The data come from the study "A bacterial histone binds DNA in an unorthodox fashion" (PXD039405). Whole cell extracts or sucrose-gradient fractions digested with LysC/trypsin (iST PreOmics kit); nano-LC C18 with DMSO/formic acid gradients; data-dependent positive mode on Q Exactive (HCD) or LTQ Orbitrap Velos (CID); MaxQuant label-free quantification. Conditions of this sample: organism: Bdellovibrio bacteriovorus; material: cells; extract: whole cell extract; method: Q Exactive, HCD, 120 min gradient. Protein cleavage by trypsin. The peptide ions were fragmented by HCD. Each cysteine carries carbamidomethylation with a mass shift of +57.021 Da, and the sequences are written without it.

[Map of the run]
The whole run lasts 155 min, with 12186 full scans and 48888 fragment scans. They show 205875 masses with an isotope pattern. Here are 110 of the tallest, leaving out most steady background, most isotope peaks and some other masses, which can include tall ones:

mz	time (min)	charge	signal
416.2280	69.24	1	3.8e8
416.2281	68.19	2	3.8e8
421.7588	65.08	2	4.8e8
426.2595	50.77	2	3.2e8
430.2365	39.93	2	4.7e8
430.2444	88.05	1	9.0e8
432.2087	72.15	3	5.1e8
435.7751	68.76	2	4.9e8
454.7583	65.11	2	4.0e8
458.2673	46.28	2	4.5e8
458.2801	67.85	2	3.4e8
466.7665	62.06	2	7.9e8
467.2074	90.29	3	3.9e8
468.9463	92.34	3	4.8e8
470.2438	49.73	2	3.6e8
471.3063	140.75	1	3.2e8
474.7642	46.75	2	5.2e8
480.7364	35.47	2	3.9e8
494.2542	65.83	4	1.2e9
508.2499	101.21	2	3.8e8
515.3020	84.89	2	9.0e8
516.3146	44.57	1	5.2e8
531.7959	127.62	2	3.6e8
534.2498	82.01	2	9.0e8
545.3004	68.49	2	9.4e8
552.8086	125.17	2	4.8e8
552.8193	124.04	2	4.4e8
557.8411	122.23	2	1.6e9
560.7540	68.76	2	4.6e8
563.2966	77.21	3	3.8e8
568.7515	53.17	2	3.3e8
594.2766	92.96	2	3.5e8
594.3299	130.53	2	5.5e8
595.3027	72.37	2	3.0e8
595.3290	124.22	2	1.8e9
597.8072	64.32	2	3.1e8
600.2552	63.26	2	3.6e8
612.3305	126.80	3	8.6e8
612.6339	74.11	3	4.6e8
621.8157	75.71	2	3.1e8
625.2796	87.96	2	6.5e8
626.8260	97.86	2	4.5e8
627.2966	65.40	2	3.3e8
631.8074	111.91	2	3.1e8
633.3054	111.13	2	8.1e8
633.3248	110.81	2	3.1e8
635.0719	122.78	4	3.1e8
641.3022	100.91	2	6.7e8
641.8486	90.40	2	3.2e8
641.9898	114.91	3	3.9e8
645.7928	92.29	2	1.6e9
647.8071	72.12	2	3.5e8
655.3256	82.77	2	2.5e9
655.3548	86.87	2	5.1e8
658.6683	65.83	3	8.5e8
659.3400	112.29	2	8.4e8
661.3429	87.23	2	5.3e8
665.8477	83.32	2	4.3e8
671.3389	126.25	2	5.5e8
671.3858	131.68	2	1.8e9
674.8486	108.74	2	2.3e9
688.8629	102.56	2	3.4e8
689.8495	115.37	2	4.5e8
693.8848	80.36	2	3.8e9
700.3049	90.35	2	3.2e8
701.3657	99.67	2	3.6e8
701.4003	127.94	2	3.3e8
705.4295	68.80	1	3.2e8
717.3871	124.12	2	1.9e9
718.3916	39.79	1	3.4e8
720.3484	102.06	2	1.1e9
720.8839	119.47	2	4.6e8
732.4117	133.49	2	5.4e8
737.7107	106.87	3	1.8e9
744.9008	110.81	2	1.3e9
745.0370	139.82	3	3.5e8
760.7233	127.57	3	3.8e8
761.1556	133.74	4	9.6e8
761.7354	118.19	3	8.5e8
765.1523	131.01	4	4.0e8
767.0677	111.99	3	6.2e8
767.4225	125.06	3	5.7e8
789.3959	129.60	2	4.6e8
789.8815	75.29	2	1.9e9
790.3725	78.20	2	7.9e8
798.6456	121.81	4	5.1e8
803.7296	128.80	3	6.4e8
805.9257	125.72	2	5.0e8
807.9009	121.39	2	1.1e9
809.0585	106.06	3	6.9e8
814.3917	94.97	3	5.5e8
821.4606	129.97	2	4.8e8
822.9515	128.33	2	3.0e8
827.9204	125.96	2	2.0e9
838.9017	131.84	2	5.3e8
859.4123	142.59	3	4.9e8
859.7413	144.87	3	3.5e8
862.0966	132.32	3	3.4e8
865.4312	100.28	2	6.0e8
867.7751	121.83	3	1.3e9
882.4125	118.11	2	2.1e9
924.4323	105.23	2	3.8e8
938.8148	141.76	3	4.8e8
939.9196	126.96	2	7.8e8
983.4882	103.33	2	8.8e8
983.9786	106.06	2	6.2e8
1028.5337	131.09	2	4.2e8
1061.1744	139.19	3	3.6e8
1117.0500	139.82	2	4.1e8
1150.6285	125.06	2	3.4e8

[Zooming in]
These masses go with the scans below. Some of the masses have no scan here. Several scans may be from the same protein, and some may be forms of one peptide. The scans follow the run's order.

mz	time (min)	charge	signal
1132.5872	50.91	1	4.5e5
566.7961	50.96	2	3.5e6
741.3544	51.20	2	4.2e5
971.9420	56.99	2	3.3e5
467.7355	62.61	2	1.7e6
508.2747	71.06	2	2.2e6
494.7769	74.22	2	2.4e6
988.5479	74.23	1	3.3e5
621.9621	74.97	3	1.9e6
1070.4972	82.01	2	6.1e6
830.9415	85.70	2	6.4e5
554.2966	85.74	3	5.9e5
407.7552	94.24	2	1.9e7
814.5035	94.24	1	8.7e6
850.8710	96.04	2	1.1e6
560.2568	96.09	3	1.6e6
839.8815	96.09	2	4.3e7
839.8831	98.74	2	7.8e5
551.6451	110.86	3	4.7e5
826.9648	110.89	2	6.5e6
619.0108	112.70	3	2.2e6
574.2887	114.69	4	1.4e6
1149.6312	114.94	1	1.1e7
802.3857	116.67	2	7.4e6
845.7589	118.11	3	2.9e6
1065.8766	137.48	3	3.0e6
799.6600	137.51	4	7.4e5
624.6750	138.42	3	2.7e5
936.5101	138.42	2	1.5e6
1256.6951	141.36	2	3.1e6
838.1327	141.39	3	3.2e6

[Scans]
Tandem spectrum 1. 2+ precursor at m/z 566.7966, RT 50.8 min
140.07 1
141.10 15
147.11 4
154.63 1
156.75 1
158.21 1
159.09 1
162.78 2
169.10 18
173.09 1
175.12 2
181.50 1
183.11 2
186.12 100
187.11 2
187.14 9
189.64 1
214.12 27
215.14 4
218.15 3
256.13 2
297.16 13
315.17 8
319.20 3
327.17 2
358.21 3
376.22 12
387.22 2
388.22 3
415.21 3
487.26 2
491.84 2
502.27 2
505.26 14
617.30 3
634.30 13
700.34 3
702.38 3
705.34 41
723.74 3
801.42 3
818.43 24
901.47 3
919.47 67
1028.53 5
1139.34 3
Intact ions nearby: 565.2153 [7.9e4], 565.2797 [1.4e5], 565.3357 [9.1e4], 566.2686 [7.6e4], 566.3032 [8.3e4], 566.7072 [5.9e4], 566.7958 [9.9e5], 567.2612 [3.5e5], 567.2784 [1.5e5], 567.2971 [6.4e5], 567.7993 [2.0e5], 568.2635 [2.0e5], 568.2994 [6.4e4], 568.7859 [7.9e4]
Ranked matches:
1. NVTLAEEGTAK - 99%
Source protein: Sugar fermentation stimulation protein homolog (sfsA, P61662)
Peak identities: 147.11 y1; 186.12 a2; 187.14 int(TL-CO); 214.12 b2; 215.14 int(TL); 218.15 y2; 297.16 b3-H2O; 315.17 b3; 319.20 y3; 358.21 y4-H2O; 376.22 y4; 505.26 y5; 634.30 y6; 705.34 y7; 818.43 y8; 901.47 y9-H2O; 919.47 y9

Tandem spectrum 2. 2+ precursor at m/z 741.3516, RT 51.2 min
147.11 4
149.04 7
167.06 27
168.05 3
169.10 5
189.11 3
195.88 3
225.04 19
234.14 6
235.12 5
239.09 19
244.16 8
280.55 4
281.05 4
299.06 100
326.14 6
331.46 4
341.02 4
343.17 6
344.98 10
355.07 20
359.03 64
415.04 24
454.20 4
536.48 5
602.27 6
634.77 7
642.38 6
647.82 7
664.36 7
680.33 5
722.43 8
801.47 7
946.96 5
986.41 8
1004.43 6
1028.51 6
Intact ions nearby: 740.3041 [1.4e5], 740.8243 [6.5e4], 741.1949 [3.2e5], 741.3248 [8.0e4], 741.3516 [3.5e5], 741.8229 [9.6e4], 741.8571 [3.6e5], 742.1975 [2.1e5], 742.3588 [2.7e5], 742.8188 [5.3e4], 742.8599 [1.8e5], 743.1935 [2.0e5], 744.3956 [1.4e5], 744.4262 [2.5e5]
Ranked matches:
1. STHQYSGTAAMLSK - 65%
Source protein: Osmotically inducible protein OsmC (yhfA, Q6MNU5), if the peptide is right
Peak identities: 147.11 y1; 234.14 y2; 326.14 b3; 454.20 b4; 1004.43 b10; 1028.51 y10

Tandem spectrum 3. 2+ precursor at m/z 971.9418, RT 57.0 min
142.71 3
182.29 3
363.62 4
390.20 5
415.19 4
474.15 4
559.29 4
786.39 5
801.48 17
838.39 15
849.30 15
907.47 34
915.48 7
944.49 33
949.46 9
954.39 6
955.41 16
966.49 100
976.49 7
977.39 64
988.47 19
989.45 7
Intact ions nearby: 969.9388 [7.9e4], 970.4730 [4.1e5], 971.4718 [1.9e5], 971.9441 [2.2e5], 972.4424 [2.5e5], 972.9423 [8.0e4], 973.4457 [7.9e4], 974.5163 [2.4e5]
Ranked matches: no confident match

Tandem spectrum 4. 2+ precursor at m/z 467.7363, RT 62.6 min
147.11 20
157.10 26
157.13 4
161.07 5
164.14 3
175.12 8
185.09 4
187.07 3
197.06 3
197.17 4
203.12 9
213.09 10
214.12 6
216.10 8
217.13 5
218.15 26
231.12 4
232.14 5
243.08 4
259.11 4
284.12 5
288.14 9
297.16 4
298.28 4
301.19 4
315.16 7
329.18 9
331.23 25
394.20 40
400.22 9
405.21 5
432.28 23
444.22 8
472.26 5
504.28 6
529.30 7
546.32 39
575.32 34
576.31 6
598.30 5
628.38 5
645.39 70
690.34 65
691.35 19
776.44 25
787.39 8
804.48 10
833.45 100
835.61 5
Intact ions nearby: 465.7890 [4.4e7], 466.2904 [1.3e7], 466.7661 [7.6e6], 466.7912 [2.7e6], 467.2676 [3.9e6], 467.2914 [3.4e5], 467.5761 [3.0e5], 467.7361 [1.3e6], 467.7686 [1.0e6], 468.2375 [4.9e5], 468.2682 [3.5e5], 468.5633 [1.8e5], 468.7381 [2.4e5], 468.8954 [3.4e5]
Ranked matches:
1. FPDAVTER - 99%
Source protein: Sugar fermentation stimulation protein homolog (sfsA, P61662)
Peak identities: 175.12 y1; 217.13 a2; 284.12 int(PDA); 394.20 y7++; 405.21 y3; 504.28 y4; 575.32 y5; 690.34 y6; 787.39 y7
Likely interfering peptide: VGMVNTLAK (2+, m/z 466.77): 147.11 y1; 157.10 b2; 218.15 y2; 288.14 b3; 331.23 y3; 432.28 y4; 546.32 y5; 645.39 y6; 776.44 y7; 833.45 y8

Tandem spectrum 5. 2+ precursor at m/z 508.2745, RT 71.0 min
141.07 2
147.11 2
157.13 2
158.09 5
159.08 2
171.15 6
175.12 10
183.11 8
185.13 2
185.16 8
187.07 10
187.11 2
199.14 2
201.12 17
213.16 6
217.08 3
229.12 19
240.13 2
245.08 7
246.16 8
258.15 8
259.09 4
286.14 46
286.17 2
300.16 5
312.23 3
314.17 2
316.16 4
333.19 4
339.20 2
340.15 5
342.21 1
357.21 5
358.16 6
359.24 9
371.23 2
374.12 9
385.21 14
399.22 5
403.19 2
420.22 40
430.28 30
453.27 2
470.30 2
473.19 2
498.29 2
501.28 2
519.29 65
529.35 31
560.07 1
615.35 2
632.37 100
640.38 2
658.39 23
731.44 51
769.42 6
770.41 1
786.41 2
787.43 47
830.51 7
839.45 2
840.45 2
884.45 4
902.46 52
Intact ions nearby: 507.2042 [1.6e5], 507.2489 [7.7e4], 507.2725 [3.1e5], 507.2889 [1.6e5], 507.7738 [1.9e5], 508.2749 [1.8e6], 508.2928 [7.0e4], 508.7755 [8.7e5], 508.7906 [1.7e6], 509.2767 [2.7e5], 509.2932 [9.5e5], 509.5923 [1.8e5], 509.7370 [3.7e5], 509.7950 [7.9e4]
Ranked matches:
1. IDEEVALAR - 99%
Source protein: Ribosomal RNA small subunit methyltransferase G 1 (rsmG1, Q6MQY9)
Peak identities: 158.09 y1-NH3; 175.12 y1; 201.12 a2; 229.12 b2; 246.16 y2; 300.16 int(EVA); 340.15 b3-H2O; 342.21 y3-NH3; 358.16 b3; 359.24 y3; 374.12 int(DEE); 385.21 y7-H2O++; 430.28 y4; 473.19 int(DEEV); 529.35 y5; 640.38 y6-H2O; 658.39 y6; 769.42 y7-H2O; 787.43 y7; 884.45 y8-H2O; 902.46 y8

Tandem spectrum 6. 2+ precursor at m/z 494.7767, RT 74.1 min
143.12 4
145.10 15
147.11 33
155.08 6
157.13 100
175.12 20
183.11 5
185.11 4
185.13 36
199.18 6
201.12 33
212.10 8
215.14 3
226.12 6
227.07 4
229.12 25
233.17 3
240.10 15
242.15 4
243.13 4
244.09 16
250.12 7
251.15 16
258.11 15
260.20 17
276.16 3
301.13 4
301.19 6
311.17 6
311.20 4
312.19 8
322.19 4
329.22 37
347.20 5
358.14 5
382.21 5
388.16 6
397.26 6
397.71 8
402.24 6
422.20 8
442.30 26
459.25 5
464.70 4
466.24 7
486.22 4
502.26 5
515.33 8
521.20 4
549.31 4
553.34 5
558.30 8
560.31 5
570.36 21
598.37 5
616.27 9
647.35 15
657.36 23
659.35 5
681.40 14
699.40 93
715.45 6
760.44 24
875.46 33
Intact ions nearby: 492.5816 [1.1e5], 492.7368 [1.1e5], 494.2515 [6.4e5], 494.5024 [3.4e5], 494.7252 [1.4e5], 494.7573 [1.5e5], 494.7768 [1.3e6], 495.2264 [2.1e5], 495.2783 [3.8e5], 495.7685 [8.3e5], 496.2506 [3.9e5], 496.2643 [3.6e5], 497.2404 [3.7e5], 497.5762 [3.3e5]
Ranked matches:
1. IDLSYHLK - 99%
Source protein: Osmotically inducible protein OsmC (yhfA, Q6MNU5)
Peak identities: 147.11 y1; 201.12 a2; 229.12 b2; 260.20 y2; 388.16 int(SYH); 397.26 y3; 560.31 y4; 647.35 y5; 760.44 y6; 875.46 y7

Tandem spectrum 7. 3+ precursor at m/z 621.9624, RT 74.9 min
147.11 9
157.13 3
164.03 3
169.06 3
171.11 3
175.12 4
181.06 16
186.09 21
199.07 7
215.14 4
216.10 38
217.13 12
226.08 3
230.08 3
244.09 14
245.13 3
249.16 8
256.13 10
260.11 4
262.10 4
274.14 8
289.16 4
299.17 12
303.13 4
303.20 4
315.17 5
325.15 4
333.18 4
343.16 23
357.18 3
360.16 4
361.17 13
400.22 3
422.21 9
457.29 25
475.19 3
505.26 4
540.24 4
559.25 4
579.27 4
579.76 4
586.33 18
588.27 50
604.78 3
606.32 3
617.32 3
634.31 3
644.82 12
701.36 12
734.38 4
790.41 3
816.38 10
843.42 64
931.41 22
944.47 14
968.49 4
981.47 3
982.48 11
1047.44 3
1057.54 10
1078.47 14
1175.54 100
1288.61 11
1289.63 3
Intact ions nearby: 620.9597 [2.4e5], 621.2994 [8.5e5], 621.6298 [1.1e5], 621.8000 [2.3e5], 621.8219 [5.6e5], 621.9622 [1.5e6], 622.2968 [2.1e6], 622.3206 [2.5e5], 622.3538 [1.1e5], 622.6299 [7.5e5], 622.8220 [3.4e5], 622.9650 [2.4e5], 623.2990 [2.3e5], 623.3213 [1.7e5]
Ranked matches:
1. SQSSSVIPFDDDEPRGK - 99%
Source protein: Methyl accepting chemotaxis protein (Bd1872, Q6MLY1)
Peak identities: 147.11 y1; 199.07 b2-NH3; 216.10 b2; 217.13 int(PF-CO); 244.09 int(SSS-H2O); 245.13 int(PF); 256.13 int(SSV-H2O); 262.10 int(SSS); 274.14 int(SSV); 303.13 b3; 360.16 int(PFD); 361.17 int(SSSV); 457.29 y4; 579.27 y10-H2O++; 579.76 y10-NH3++; 586.33 y5; 588.27 y10++; 644.82 y11++; 701.36 y6; 816.38 y7; 931.41 y8; 1078.47 y9; 1175.54 y10; 1288.61 y11
Likely interfering peptide: ANLTPELEAER (2+, m/z 621.82): 175.12 y1; 186.09 b2; 299.17 b3; 400.22 b4; 617.32 y5; 843.42 y7; 1057.54 y9

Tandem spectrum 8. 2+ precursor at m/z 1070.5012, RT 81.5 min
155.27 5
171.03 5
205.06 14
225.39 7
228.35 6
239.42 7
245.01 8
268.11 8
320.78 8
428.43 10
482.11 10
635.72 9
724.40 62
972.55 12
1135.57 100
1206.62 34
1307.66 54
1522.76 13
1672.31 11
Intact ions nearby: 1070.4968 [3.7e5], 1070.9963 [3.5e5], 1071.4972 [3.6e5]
Ranked matches:
1. GM(ox)EGDIDVTAPDQAPQGPTPK - 90%
Source protein: Osmotically inducible protein OsmC (yhfA, Q6MNU5)
Peak identities: 205.06 b2; 724.40 y7; 1135.57 y11; 1206.62 y12; 1307.66 y13

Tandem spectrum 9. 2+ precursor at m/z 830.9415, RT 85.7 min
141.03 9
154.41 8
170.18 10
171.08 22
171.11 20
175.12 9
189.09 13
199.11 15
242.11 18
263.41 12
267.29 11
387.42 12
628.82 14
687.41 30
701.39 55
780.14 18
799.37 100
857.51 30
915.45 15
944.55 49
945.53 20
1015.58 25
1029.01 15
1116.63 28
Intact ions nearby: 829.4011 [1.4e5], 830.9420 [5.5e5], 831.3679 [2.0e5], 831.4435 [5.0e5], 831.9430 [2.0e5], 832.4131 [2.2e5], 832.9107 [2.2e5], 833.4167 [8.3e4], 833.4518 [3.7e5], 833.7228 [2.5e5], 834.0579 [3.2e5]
Ranked matches:
1. STAPTSTASAVIAEQVK - 90%
Source protein: Uncharacterized protein (Bd3553, Q6MHI9)
Peak identities: 171.08 b2-H2O; 171.11 int(AV); 189.09 b2; 199.11 int(PT); 242.11 b3-H2O; 687.41 y6; 701.39 y14++; 857.51 y8; 944.55 y9; 1015.58 y10; 1116.63 y11

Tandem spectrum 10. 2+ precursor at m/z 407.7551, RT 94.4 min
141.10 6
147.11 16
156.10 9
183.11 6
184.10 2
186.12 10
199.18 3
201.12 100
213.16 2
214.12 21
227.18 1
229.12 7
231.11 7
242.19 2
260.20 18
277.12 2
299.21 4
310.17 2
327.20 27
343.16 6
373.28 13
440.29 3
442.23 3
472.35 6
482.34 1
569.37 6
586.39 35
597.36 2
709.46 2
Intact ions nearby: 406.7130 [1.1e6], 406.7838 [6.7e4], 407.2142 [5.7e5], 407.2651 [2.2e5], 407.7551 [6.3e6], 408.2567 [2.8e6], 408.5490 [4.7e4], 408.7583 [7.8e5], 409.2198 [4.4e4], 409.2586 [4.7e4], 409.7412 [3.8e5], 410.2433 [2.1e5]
Ranked matches:
1. DINVLIK - 99%
Source protein: Methyl accepting chemotaxis protein (Bd1872, Q6MLY1)
Peak identities: 147.11 y1; 186.12 int(NV-CO); 199.18 int(LI-CO); 201.12 a2; 213.16 int(VL); 214.12 int(NV); 227.18 int(LI); 229.12 b2; 242.19 y2-H2O; 260.20 y2; 327.20 int(INV); 343.16 b3; 373.28 y3; 440.29 int(INVL); 442.23 b4; 472.35 y4; 569.37 y5-NH3; 586.39 y5

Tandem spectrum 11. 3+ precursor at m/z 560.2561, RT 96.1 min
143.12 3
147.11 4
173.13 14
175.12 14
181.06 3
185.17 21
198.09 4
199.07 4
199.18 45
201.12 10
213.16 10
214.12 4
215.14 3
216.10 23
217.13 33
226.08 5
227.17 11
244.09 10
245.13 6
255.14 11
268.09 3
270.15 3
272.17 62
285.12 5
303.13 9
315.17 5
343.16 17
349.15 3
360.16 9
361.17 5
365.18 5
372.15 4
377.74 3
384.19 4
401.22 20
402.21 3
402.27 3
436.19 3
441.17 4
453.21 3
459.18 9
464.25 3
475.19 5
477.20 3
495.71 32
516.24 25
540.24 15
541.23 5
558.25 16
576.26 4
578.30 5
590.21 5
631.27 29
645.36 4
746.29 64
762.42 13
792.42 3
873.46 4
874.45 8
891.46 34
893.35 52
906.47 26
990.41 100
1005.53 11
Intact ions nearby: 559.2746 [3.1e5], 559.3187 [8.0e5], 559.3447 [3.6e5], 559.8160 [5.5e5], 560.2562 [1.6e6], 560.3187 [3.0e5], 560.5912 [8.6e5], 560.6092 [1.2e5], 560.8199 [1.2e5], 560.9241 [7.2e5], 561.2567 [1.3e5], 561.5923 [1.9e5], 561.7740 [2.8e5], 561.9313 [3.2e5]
Relative to scan 7, this peptide measures about 185.12 Da lighter. Shared peaks include scan 7's b2 and b3. Shifted by that mass: that scan's y4 to 272.17 (y2 here), y5 to 401.22 (y3 here), y6 to 516.24 (y4 here), y7 to 631.27 (y5 here), y8 to 746.29 (y6 here).
Ranked matches:
1. SQSSSVIPFDDDEPR - 99%
Source protein: Methyl accepting chemotaxis protein (Bd1872, Q6MLY1)
Peak identities: 175.12 y1; 185.17 int(VI-CO); 198.09 b2-H2O; 199.07 b2-NH3; 213.16 int(VI); 216.10 b2; 217.13 int(PF-CO); 245.13 int(PF); 255.14 y2-NH3; 272.17 y2; 285.12 b3-H2O; 303.13 b3; 360.16 int(PFD); 361.17 int(SSSV); 372.15 b4-H2O; 384.19 y3-NH3; 401.22 y3; 459.18 b5-H2O; 475.19 int(PFDD); 477.20 b5; 495.71 y8++; 516.24 y4; 558.25 b6-H2O; 576.26 b6; 590.21 int(PFDDD); 631.27 y5; 746.29 y6; 990.41 y8
Likely interfering peptide: LIEAINVMSK (2+, m/z 559.32): 147.11 y1; 227.17 b2; 365.18 y3; 464.25 y4; 578.30 y5; 762.42 y7; 891.46 y8

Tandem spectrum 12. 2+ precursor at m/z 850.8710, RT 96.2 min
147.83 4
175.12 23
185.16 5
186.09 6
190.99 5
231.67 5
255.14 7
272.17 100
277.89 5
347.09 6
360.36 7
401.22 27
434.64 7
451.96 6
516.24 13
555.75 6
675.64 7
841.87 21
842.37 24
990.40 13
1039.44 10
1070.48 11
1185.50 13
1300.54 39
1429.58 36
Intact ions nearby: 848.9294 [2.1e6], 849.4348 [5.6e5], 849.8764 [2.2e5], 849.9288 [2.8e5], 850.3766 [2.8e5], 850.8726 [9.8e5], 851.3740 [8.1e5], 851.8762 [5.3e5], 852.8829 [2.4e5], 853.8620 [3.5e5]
Ranked matches: no reliable match

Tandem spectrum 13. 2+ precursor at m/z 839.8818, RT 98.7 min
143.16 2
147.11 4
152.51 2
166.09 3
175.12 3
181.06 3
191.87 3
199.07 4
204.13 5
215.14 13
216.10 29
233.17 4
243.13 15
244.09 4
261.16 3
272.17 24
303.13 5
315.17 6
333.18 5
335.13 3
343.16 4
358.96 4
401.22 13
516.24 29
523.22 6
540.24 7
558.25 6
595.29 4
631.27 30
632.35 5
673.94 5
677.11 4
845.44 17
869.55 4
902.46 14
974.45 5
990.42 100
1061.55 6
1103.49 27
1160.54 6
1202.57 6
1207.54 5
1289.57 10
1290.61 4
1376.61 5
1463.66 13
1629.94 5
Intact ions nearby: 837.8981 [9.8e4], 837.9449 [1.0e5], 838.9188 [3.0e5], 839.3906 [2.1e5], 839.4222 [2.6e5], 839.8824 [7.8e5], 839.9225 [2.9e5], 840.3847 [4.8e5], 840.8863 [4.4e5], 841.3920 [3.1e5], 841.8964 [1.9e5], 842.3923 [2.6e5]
Same neutral mass as scan 11, at another charge, but 3 min later. Shared peaks include that scan's b2, b3, y1, y2, y3, y4, y5 and y8.
Ranked matches:
1. SQSSSVIPFDDDEPR - 99%
Source protein: Methyl accepting chemotaxis protein (Bd1872, Q6MLY1)
Peak identities: 175.12 y1; 199.07 b2-NH3; 216.10 b2; 272.17 y2; 303.13 b3; 401.22 y3; 516.24 y4; 558.25 b6-H2O; 631.27 y5; 990.42 y8; 1103.49 y9; 1202.57 y10; 1376.61 y12; 1463.66 y13

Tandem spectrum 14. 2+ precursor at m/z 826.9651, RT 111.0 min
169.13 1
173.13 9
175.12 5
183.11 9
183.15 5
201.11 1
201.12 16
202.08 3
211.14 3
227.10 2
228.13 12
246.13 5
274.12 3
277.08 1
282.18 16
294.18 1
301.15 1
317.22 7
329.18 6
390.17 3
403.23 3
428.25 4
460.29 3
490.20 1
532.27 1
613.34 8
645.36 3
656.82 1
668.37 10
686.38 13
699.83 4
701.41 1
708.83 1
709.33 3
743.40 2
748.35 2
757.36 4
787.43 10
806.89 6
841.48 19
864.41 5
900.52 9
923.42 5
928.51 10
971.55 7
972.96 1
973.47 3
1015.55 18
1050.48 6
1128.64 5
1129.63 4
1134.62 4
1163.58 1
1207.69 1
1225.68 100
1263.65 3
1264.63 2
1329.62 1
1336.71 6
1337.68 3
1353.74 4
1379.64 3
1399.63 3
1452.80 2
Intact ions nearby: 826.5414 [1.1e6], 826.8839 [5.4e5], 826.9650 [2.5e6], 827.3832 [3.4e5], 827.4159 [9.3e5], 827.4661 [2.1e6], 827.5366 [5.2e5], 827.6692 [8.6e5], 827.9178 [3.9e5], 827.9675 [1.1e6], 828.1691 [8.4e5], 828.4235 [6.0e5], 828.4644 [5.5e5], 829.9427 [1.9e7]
Ranked matches:
1. VTVQPLSSPVLEVER - 99%
Source protein: Ribosomal RNA small subunit methyltransferase G 1 (rsmG1, Q6MQY9)
Peak identities: 173.13 a2; 175.12 y1; 183.11 b2-H2O; 183.15 int(PL-CO); 201.12 b2; 211.14 int(PL); 228.13 int(VQ); 282.18 b3-H2O; 329.18 int(TVQ); 403.23 y3; 428.25 b4; 532.27 y4; 613.34 y11++; 645.36 y5; 668.37 y12-H2O++; 841.48 y7; 928.51 y8; 1015.55 y9; 1128.64 y10; 1225.68 y11; 1336.71 y12-NH3; 1353.74 y12; 1452.80 y13

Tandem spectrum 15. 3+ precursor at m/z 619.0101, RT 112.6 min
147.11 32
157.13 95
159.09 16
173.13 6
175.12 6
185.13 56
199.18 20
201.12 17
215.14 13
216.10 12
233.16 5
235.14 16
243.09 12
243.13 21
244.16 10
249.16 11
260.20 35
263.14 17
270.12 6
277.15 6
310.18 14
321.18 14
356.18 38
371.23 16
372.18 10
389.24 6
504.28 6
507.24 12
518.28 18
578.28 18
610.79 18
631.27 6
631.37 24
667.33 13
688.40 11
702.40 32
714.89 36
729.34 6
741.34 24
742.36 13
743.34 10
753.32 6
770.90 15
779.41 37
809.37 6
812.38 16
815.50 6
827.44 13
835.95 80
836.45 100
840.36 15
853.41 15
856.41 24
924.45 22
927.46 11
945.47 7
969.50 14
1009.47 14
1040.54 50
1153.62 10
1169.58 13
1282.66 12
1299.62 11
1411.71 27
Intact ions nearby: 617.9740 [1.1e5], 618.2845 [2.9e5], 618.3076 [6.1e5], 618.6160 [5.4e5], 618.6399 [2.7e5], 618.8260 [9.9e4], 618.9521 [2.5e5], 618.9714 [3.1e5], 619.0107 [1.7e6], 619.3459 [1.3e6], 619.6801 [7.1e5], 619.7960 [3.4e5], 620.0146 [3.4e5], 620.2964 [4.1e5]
Ranked matches:
1. ALLEVRDENLALEELK - 99%
Source protein: Uncharacterized protein (Bd3553, Q6MHI9)
Peak identities: 147.11 y1; 157.13 a2; 185.13 b2; 215.14 int(LE-CO); 243.13 int(LE); 260.20 y2; 371.23 y3-H2O; 372.18 int(LEE); 389.24 y3; 518.28 y4; 631.37 y5; 702.40 y6; 714.89 y12++; 770.90 y13-NH3++; 779.41 y13++; 815.50 y7; 827.44 y14-NH3++; 835.95 y14++; 836.45 y14++ M+1; 1040.54 b9; 1153.62 b10

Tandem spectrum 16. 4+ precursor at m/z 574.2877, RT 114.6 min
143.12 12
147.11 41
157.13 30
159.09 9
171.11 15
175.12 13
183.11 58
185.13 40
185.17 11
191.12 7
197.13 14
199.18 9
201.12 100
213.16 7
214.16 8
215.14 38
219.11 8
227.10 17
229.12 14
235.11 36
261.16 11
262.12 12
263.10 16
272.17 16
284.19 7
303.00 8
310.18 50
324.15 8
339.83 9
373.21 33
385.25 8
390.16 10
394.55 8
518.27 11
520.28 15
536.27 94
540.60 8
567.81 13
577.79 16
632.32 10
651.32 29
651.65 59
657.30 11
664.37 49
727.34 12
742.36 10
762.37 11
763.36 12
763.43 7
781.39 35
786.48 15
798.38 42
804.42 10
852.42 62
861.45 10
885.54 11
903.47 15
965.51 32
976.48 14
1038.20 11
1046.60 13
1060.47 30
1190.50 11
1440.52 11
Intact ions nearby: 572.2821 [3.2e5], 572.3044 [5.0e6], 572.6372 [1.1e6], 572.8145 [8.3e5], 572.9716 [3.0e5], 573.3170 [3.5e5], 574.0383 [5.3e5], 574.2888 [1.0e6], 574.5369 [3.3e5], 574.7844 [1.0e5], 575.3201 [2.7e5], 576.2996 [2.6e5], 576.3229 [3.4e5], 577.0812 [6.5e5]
Ranked matches:
1. EVIGGFAHWAAFDEVKPEYK isolated at M+1 - 98%
Source protein: Sugar fermentation stimulation protein homolog (sfsA, P61662)
Peak identities: 147.11 y1; 159.09 imm(W); 201.12 a2; 229.12 b2; 262.12 int(GGF); 310.18 y2; 373.21 y6-H2O++; 390.16 int(PEY); 518.27 y4-H2O; 536.27 y4; 540.60 y13+++; 577.79 y9++; 632.32 y16+++; 651.32 y17+++; 651.65 y17+++ M+1; 664.37 y5; 763.43 y6; 976.48 y17++

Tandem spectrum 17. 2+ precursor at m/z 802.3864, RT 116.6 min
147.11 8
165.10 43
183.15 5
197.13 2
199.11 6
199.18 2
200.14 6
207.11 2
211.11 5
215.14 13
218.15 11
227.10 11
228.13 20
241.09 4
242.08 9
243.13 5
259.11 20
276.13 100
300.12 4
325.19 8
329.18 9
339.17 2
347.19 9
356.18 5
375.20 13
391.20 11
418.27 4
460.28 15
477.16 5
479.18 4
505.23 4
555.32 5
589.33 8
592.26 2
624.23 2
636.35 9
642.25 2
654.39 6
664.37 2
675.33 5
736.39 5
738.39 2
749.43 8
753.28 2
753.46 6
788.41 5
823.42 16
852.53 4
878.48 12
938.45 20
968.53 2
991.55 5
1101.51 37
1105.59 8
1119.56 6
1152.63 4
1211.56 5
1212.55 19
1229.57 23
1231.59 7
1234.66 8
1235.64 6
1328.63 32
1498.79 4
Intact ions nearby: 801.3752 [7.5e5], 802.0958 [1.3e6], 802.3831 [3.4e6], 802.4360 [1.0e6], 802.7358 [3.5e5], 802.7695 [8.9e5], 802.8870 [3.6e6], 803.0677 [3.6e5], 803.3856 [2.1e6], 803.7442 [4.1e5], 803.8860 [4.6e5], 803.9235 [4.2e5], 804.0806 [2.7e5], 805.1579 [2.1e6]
Ranked matches:
1. FQVQYDSFELEAK - 99%
Source protein: Osmotically inducible protein OsmC (yhfA, Q6MNU5)
Peak identities: 147.11 y1; 200.14 y2-H2O; 218.15 y2; 228.13 int(QV); 259.11 b2-NH3; 276.13 b2; 329.18 y3-H2O; 347.19 y3; 375.20 b3; 391.20 int(VQY); 460.28 y4; 479.18 int(DSFE); 736.39 y6; 823.42 y7; 938.45 y8; 1101.51 y9; 1211.56 y10-H2O; 1212.55 y10-NH3; 1229.57 y10; 1328.63 y11
Likely interfering peptide: ELPEPLNLTSSAGNEVVVHSALK (3+, m/z 802.10): 243.13 b2; 418.27 y4; 555.32 y5; 654.39 y6; 753.46 y7; 852.53 y8; 1152.63 y11; 1498.79 y15

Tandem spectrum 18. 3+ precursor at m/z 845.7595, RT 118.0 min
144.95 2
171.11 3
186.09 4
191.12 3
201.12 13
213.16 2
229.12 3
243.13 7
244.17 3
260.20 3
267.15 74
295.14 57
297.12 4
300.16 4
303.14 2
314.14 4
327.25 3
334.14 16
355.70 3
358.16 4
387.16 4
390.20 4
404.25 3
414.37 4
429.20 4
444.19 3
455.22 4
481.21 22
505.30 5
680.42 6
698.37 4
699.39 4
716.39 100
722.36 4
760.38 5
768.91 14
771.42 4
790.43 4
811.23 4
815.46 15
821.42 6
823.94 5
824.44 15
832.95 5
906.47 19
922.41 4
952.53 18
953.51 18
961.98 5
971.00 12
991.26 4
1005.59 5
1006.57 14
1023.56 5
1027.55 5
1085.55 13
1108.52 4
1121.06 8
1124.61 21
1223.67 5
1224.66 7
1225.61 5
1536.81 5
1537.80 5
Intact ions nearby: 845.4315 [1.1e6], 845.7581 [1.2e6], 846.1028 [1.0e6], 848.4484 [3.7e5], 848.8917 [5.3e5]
Ranked matches:
1. FFADIEFQGQQVTAHVPNTGSLK isolated at M+1 - 99%
Source protein: Sugar fermentation stimulation protein homolog (sfsA, P61662)
Peak identities: 186.09 int(QG); 201.12 int(VT); 229.12 int(DI); 243.13 int(IE); 260.20 y2; 267.15 a2; 295.14 b2; 300.16 int(ADI); 314.14 int(QGQ); 334.14 int(FAD); 358.16 int(DIE); 390.20 int(IEF); 404.25 y4; 429.20 int(ADIE); 481.21 b4; 505.30 y5; 698.37 y7-H2O; 716.39 y7; 760.38 y15-NH3++; 768.91 y15++; 815.46 y8; 823.94 y16-H2O++; 824.44 y16-NH3++; 832.95 y16++; 906.47 y17++; 952.53 y9; 961.98 y18-H2O++; 971.00 y18++; 1023.56 y10; 1027.55 y19++; 1124.61 y11; 1223.67 y12; 1536.81 y15; 1537.80 y15 M+1

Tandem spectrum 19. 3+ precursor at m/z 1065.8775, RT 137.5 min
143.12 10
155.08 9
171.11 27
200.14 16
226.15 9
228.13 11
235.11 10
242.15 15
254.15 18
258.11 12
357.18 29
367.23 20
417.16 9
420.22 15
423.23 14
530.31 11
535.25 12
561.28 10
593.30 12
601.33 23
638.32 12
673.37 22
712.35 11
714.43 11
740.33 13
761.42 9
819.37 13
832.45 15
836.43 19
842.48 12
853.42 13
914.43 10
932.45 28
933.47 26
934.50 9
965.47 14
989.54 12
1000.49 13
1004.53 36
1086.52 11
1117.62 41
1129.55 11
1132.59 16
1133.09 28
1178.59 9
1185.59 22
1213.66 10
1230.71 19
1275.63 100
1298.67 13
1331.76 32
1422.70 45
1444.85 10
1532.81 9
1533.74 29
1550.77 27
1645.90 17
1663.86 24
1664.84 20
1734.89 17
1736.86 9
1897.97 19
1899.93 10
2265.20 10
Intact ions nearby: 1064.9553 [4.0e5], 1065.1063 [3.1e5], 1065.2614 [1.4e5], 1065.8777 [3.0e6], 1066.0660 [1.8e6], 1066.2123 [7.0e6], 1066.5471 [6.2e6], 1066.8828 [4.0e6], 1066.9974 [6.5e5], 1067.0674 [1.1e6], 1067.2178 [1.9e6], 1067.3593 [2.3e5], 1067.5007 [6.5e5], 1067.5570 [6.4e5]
Ranked matches:
1. VAADFGSGGGLPGVIYAIQFPNVEYHLFEK - 99%
Source protein: Ribosomal RNA small subunit methyltransferase G 1 (rsmG1, Q6MQY9)
Peak identities: 143.12 a2; 155.08 int(PG); 171.11 b2; 235.11 int(YA); 242.15 b3; 254.15 int(PGV); 258.11 int(AAD); 357.18 b4; 367.23 int(LPGV); 423.23 y3; 561.28 int(YHLF); 601.33 int(PGVIYA); 638.32 y10++; 673.37 y5; 740.33 int(PNVEYH); 819.37 b10; 836.43 y6; 914.43 b11-H2O; 932.45 b11; 965.47 y7; 1086.52 b13; 1132.59 y19++; 1133.09 y19++ M+1; 1178.59 y9; 1185.59 b14; 1275.63 y10; 1298.67 b15; 1422.70 y11; 1533.74 y12-NH3; 1550.77 y12; 1663.86 y13; 1734.89 y14; 1897.97 y15
Likely interfering peptide: NIEEGGSLTIIATALIDTGSR (2+, m/z 1066.07): 228.13 b2; 420.22 y4; 535.25 y5; 761.42 y7; 832.45 y8; 1004.53 y10; 1117.62 y11; 1230.71 y12; 1331.76 y13

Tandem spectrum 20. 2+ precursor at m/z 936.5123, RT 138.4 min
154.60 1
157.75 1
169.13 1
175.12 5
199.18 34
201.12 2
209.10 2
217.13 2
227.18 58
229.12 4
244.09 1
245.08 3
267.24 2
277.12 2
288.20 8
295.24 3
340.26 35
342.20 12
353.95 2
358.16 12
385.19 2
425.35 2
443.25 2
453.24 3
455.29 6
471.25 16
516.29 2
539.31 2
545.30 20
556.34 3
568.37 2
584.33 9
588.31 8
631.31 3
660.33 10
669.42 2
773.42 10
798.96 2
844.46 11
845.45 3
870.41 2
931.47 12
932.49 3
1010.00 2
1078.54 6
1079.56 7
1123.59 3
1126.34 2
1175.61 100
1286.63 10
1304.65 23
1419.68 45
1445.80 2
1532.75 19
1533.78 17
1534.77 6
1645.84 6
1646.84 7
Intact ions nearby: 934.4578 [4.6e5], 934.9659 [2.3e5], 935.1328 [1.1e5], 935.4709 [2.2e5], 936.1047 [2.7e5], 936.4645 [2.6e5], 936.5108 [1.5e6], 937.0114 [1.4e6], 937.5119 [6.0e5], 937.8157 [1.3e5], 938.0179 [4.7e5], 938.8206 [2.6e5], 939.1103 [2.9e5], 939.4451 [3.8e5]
Ranked matches:
1. LLLLDEPFSALDQELR - 99%
Source protein: ABC-type thiamine transport protein, ATP-binding (thiQ, Q6MQ85)
Peak identities: 175.12 y1; 199.18 a2; 201.12 int(LD-CO); 227.18 b2; 229.12 int(LD); 244.09 int(DQ); 245.08 int(DE); 288.20 y2; 340.26 b3; 342.20 int(LLD); 358.16 int(LDE); 455.29 int(LLLD); 471.25 int(LLDE); 545.30 y4; 568.37 b5; 588.31 y10++; 631.31 int(PFSALD); 660.33 y5; 773.42 y6; 844.46 y7; 931.47 y8; 1078.54 y9; 1175.61 y10; 1286.63 y11-H2O; 1304.65 y11; 1419.68 y12; 1532.75 y13; 1645.84 y14; 1646.84 y14 M+1

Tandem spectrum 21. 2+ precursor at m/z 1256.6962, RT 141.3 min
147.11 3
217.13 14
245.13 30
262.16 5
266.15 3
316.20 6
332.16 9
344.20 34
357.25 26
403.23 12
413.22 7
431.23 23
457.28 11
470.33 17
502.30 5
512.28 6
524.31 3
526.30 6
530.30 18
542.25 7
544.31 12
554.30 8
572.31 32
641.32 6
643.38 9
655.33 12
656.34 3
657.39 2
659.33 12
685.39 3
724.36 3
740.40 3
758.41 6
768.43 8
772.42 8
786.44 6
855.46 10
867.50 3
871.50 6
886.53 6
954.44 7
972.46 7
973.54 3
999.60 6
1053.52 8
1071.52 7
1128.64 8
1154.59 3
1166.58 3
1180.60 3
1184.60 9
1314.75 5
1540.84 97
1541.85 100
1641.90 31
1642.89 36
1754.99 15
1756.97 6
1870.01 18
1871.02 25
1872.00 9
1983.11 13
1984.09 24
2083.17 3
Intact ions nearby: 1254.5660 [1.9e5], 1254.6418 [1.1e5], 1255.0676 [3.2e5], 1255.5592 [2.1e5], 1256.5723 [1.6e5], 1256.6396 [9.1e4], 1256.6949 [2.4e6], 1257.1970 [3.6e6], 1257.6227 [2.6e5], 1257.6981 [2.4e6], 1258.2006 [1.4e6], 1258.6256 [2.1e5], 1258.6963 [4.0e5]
Ranked matches:
1. VSPFVLDLTPESVELSETVLPLK - 99%
Source protein: Sugar fermentation stimulation protein homolog (sfsA, P61662)
Peak identities: 147.11 y1; 266.15 b3-H2O; 332.16 int(SPF); 344.20 int(PFV); 357.25 y3; 403.23 a4; 413.22 b4-H2O; 431.23 b4; 457.28 int(PFVL); 470.33 y4; 502.30 a5; 512.28 b5-H2O; 530.30 b5; 542.25 int(PESVE); 572.31 int(PFVLD); 643.38 b6; 655.33 int(PESVEL); 685.39 int(PFVLDL); 740.40 b7-H2O; 758.41 b7; 871.50 b8; 886.53 y8; 999.60 y9; 1128.64 y10; 1314.75 y12; 1540.84 y14; 1541.85 y14 M+1; 1641.90 y15; 1642.89 y15 M+1; 1754.99 y16; 1870.01 y17; 1871.02 y17 M+1; 1983.11 y18

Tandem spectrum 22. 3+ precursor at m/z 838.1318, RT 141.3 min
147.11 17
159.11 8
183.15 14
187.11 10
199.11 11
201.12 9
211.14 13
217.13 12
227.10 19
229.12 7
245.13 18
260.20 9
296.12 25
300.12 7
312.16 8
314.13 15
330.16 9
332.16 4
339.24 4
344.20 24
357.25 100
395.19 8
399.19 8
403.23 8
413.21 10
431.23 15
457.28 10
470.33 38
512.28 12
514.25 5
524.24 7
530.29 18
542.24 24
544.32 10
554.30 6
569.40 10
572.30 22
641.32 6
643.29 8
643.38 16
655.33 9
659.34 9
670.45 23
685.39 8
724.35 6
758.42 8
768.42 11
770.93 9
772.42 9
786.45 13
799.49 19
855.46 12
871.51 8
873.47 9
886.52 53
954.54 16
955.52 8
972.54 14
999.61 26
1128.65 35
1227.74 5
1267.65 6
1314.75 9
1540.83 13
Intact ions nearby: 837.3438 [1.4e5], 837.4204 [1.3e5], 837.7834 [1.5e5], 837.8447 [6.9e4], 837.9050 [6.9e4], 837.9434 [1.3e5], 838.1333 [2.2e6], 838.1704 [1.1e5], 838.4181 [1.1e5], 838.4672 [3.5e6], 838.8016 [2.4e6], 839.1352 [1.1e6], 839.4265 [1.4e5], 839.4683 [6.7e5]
Same neutral mass as scan 21, in a different charge state and at about the same time. The peaks in common include that scan's y1, y3, y4, y8, y9, y10, y12 and y14.
Ranked matches:
1. VSPFVLDLTPESVELSETVLPLK - 99%
Source protein: Sugar fermentation stimulation protein homolog (sfsA, P61662)
Peak identities: 147.11 y1; 159.11 a2; 183.15 int(LP-CO); 187.11 b2; 199.11 int(TP); 201.12 int(LS); 211.14 int(LP); 217.13 int(PF-CO); 227.10 int(PE); 229.12 int(LD); 245.13 int(PF); 260.20 y2; 296.12 int(PES-H2O); 312.16 int(DLT-H2O); 314.13 int(PES); 330.16 int(DLT); 332.16 int(SPF); 339.24 y3-H2O; 344.20 int(PFV); 357.25 y3; 403.23 a4; 431.23 b4; 457.28 int(PFVL); 470.33 y4; 530.29 b5; 542.24 int(PESVE); 569.40 y5; 572.30 int(PFVLD); 643.38 b6; 670.45 y6; 685.39 int(PFVLDL); 758.42 b7; 770.93 y14++; 799.49 y7; 886.52 y8; 972.54 b9; 999.61 y9; 1128.65 y10; 1267.65 b12-H2O; 1314.75 y12; 1540.83 y14

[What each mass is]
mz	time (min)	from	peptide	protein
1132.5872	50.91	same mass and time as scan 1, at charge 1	NVTLAEEGTAK	sfsA
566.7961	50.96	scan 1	NVTLAEEGTAK	sfsA
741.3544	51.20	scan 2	STHQYSGTAAMLSK (uncertain)	yhfA, if the peptide is right
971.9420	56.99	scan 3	not assigned	-
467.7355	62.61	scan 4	FPDAVTER	sfsA
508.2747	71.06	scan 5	IDEEVALAR	rsmG1
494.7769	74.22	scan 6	IDLSYHLK	yhfA
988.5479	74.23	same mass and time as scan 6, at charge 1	IDLSYHLK	yhfA
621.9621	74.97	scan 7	SQSSSVIPFDDDEPRGK	Methyl accepting chemotaxis protein (Q6MLY1)
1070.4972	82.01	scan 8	GM(ox)EGDIDVTAPDQAPQGPTPK	yhfA
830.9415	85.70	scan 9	STAPTSTASAVIAEQVK	Uncharacterized protein (Q6MHI9)
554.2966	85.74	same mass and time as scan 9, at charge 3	STAPTSTASAVIAEQVK	Uncharacterized protein (Q6MHI9)
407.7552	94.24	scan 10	DINVLIK	Methyl accepting chemotaxis protein (Q6MLY1)
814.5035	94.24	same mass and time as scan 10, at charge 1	DINVLIK	Methyl accepting chemotaxis protein (Q6MLY1)
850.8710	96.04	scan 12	not assigned	-
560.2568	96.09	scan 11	SQSSSVIPFDDDEPR	Methyl accepting chemotaxis protein (Q6MLY1)
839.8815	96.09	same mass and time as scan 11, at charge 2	SQSSSVIPFDDDEPR	Methyl accepting chemotaxis protein (Q6MLY1)
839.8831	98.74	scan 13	SQSSSVIPFDDDEPR	Methyl accepting chemotaxis protein (Q6MLY1)
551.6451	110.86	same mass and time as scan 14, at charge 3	VTVQPLSSPVLEVER	rsmG1
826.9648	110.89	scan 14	VTVQPLSSPVLEVER	rsmG1
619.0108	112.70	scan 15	ALLEVRDENLALEELK	Uncharacterized protein (Q6MHI9)
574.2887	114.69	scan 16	EVIGGFAHWAAFDEVKPEYK isolated at M+1	sfsA
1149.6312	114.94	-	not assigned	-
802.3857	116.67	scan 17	FQVQYDSFELEAK	yhfA
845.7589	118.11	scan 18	FFADIEFQGQQVTAHVPNTGSLK isolated at M+1	sfsA
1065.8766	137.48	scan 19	VAADFGSGGGLPGVIYAIQFPNVEYHLFEK	rsmG1
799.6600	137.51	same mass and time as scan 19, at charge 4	VAADFGSGGGLPGVIYAIQFPNVEYHLFEK	rsmG1
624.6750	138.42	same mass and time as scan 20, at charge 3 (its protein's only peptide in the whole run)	LLLLDEPFSALDQELR	thiQ (rests on one peptide)
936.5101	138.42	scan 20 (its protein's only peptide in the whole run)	LLLLDEPFSALDQELR	thiQ (rests on one peptide)
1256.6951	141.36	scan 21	VSPFVLDLTPESVELSETVLPLK	sfsA
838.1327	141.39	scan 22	VSPFVLDLTPESVELSETVLPLK	sfsA

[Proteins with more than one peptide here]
- Scans 1, 4, 16, 18, 21 and 22: 5 peptides of Sugar fermentation stimulation protein homolog (sfsA, P61662). These scans cover residues 19-41, 101-120, 146-164 and 220-242 of its 243 residues.
- Scans 5, 14 and 19: 3 peptides of Ribosomal RNA small subunit methyltransferase G 1 (rsmG1, Q6MQY9). These scans cover residues 72-101, 170-178 and 186-200 of its 205 residues.
- Scans 6, 8 and 17: 3 peptides of Osmotically inducible protein OsmC (yhfA, Q6MNU5). These scans cover residues 19-39, 61-73 and 87-94 of its 148 residues. Scan 2 may belong here too.
- Scans 7, 10, 11 and 13: 3 peptides of Methyl accepting chemotaxis protein (Bd1872, Q6MLY1). These scans cover residues 50-56 and 199-215 of its 222 residues.
- Scans 9 and 15: 2 peptides of Uncharacterized protein (Bd3553, Q6MHI9). These scans cover residues 27-43 and 152-167 of its 312 residues.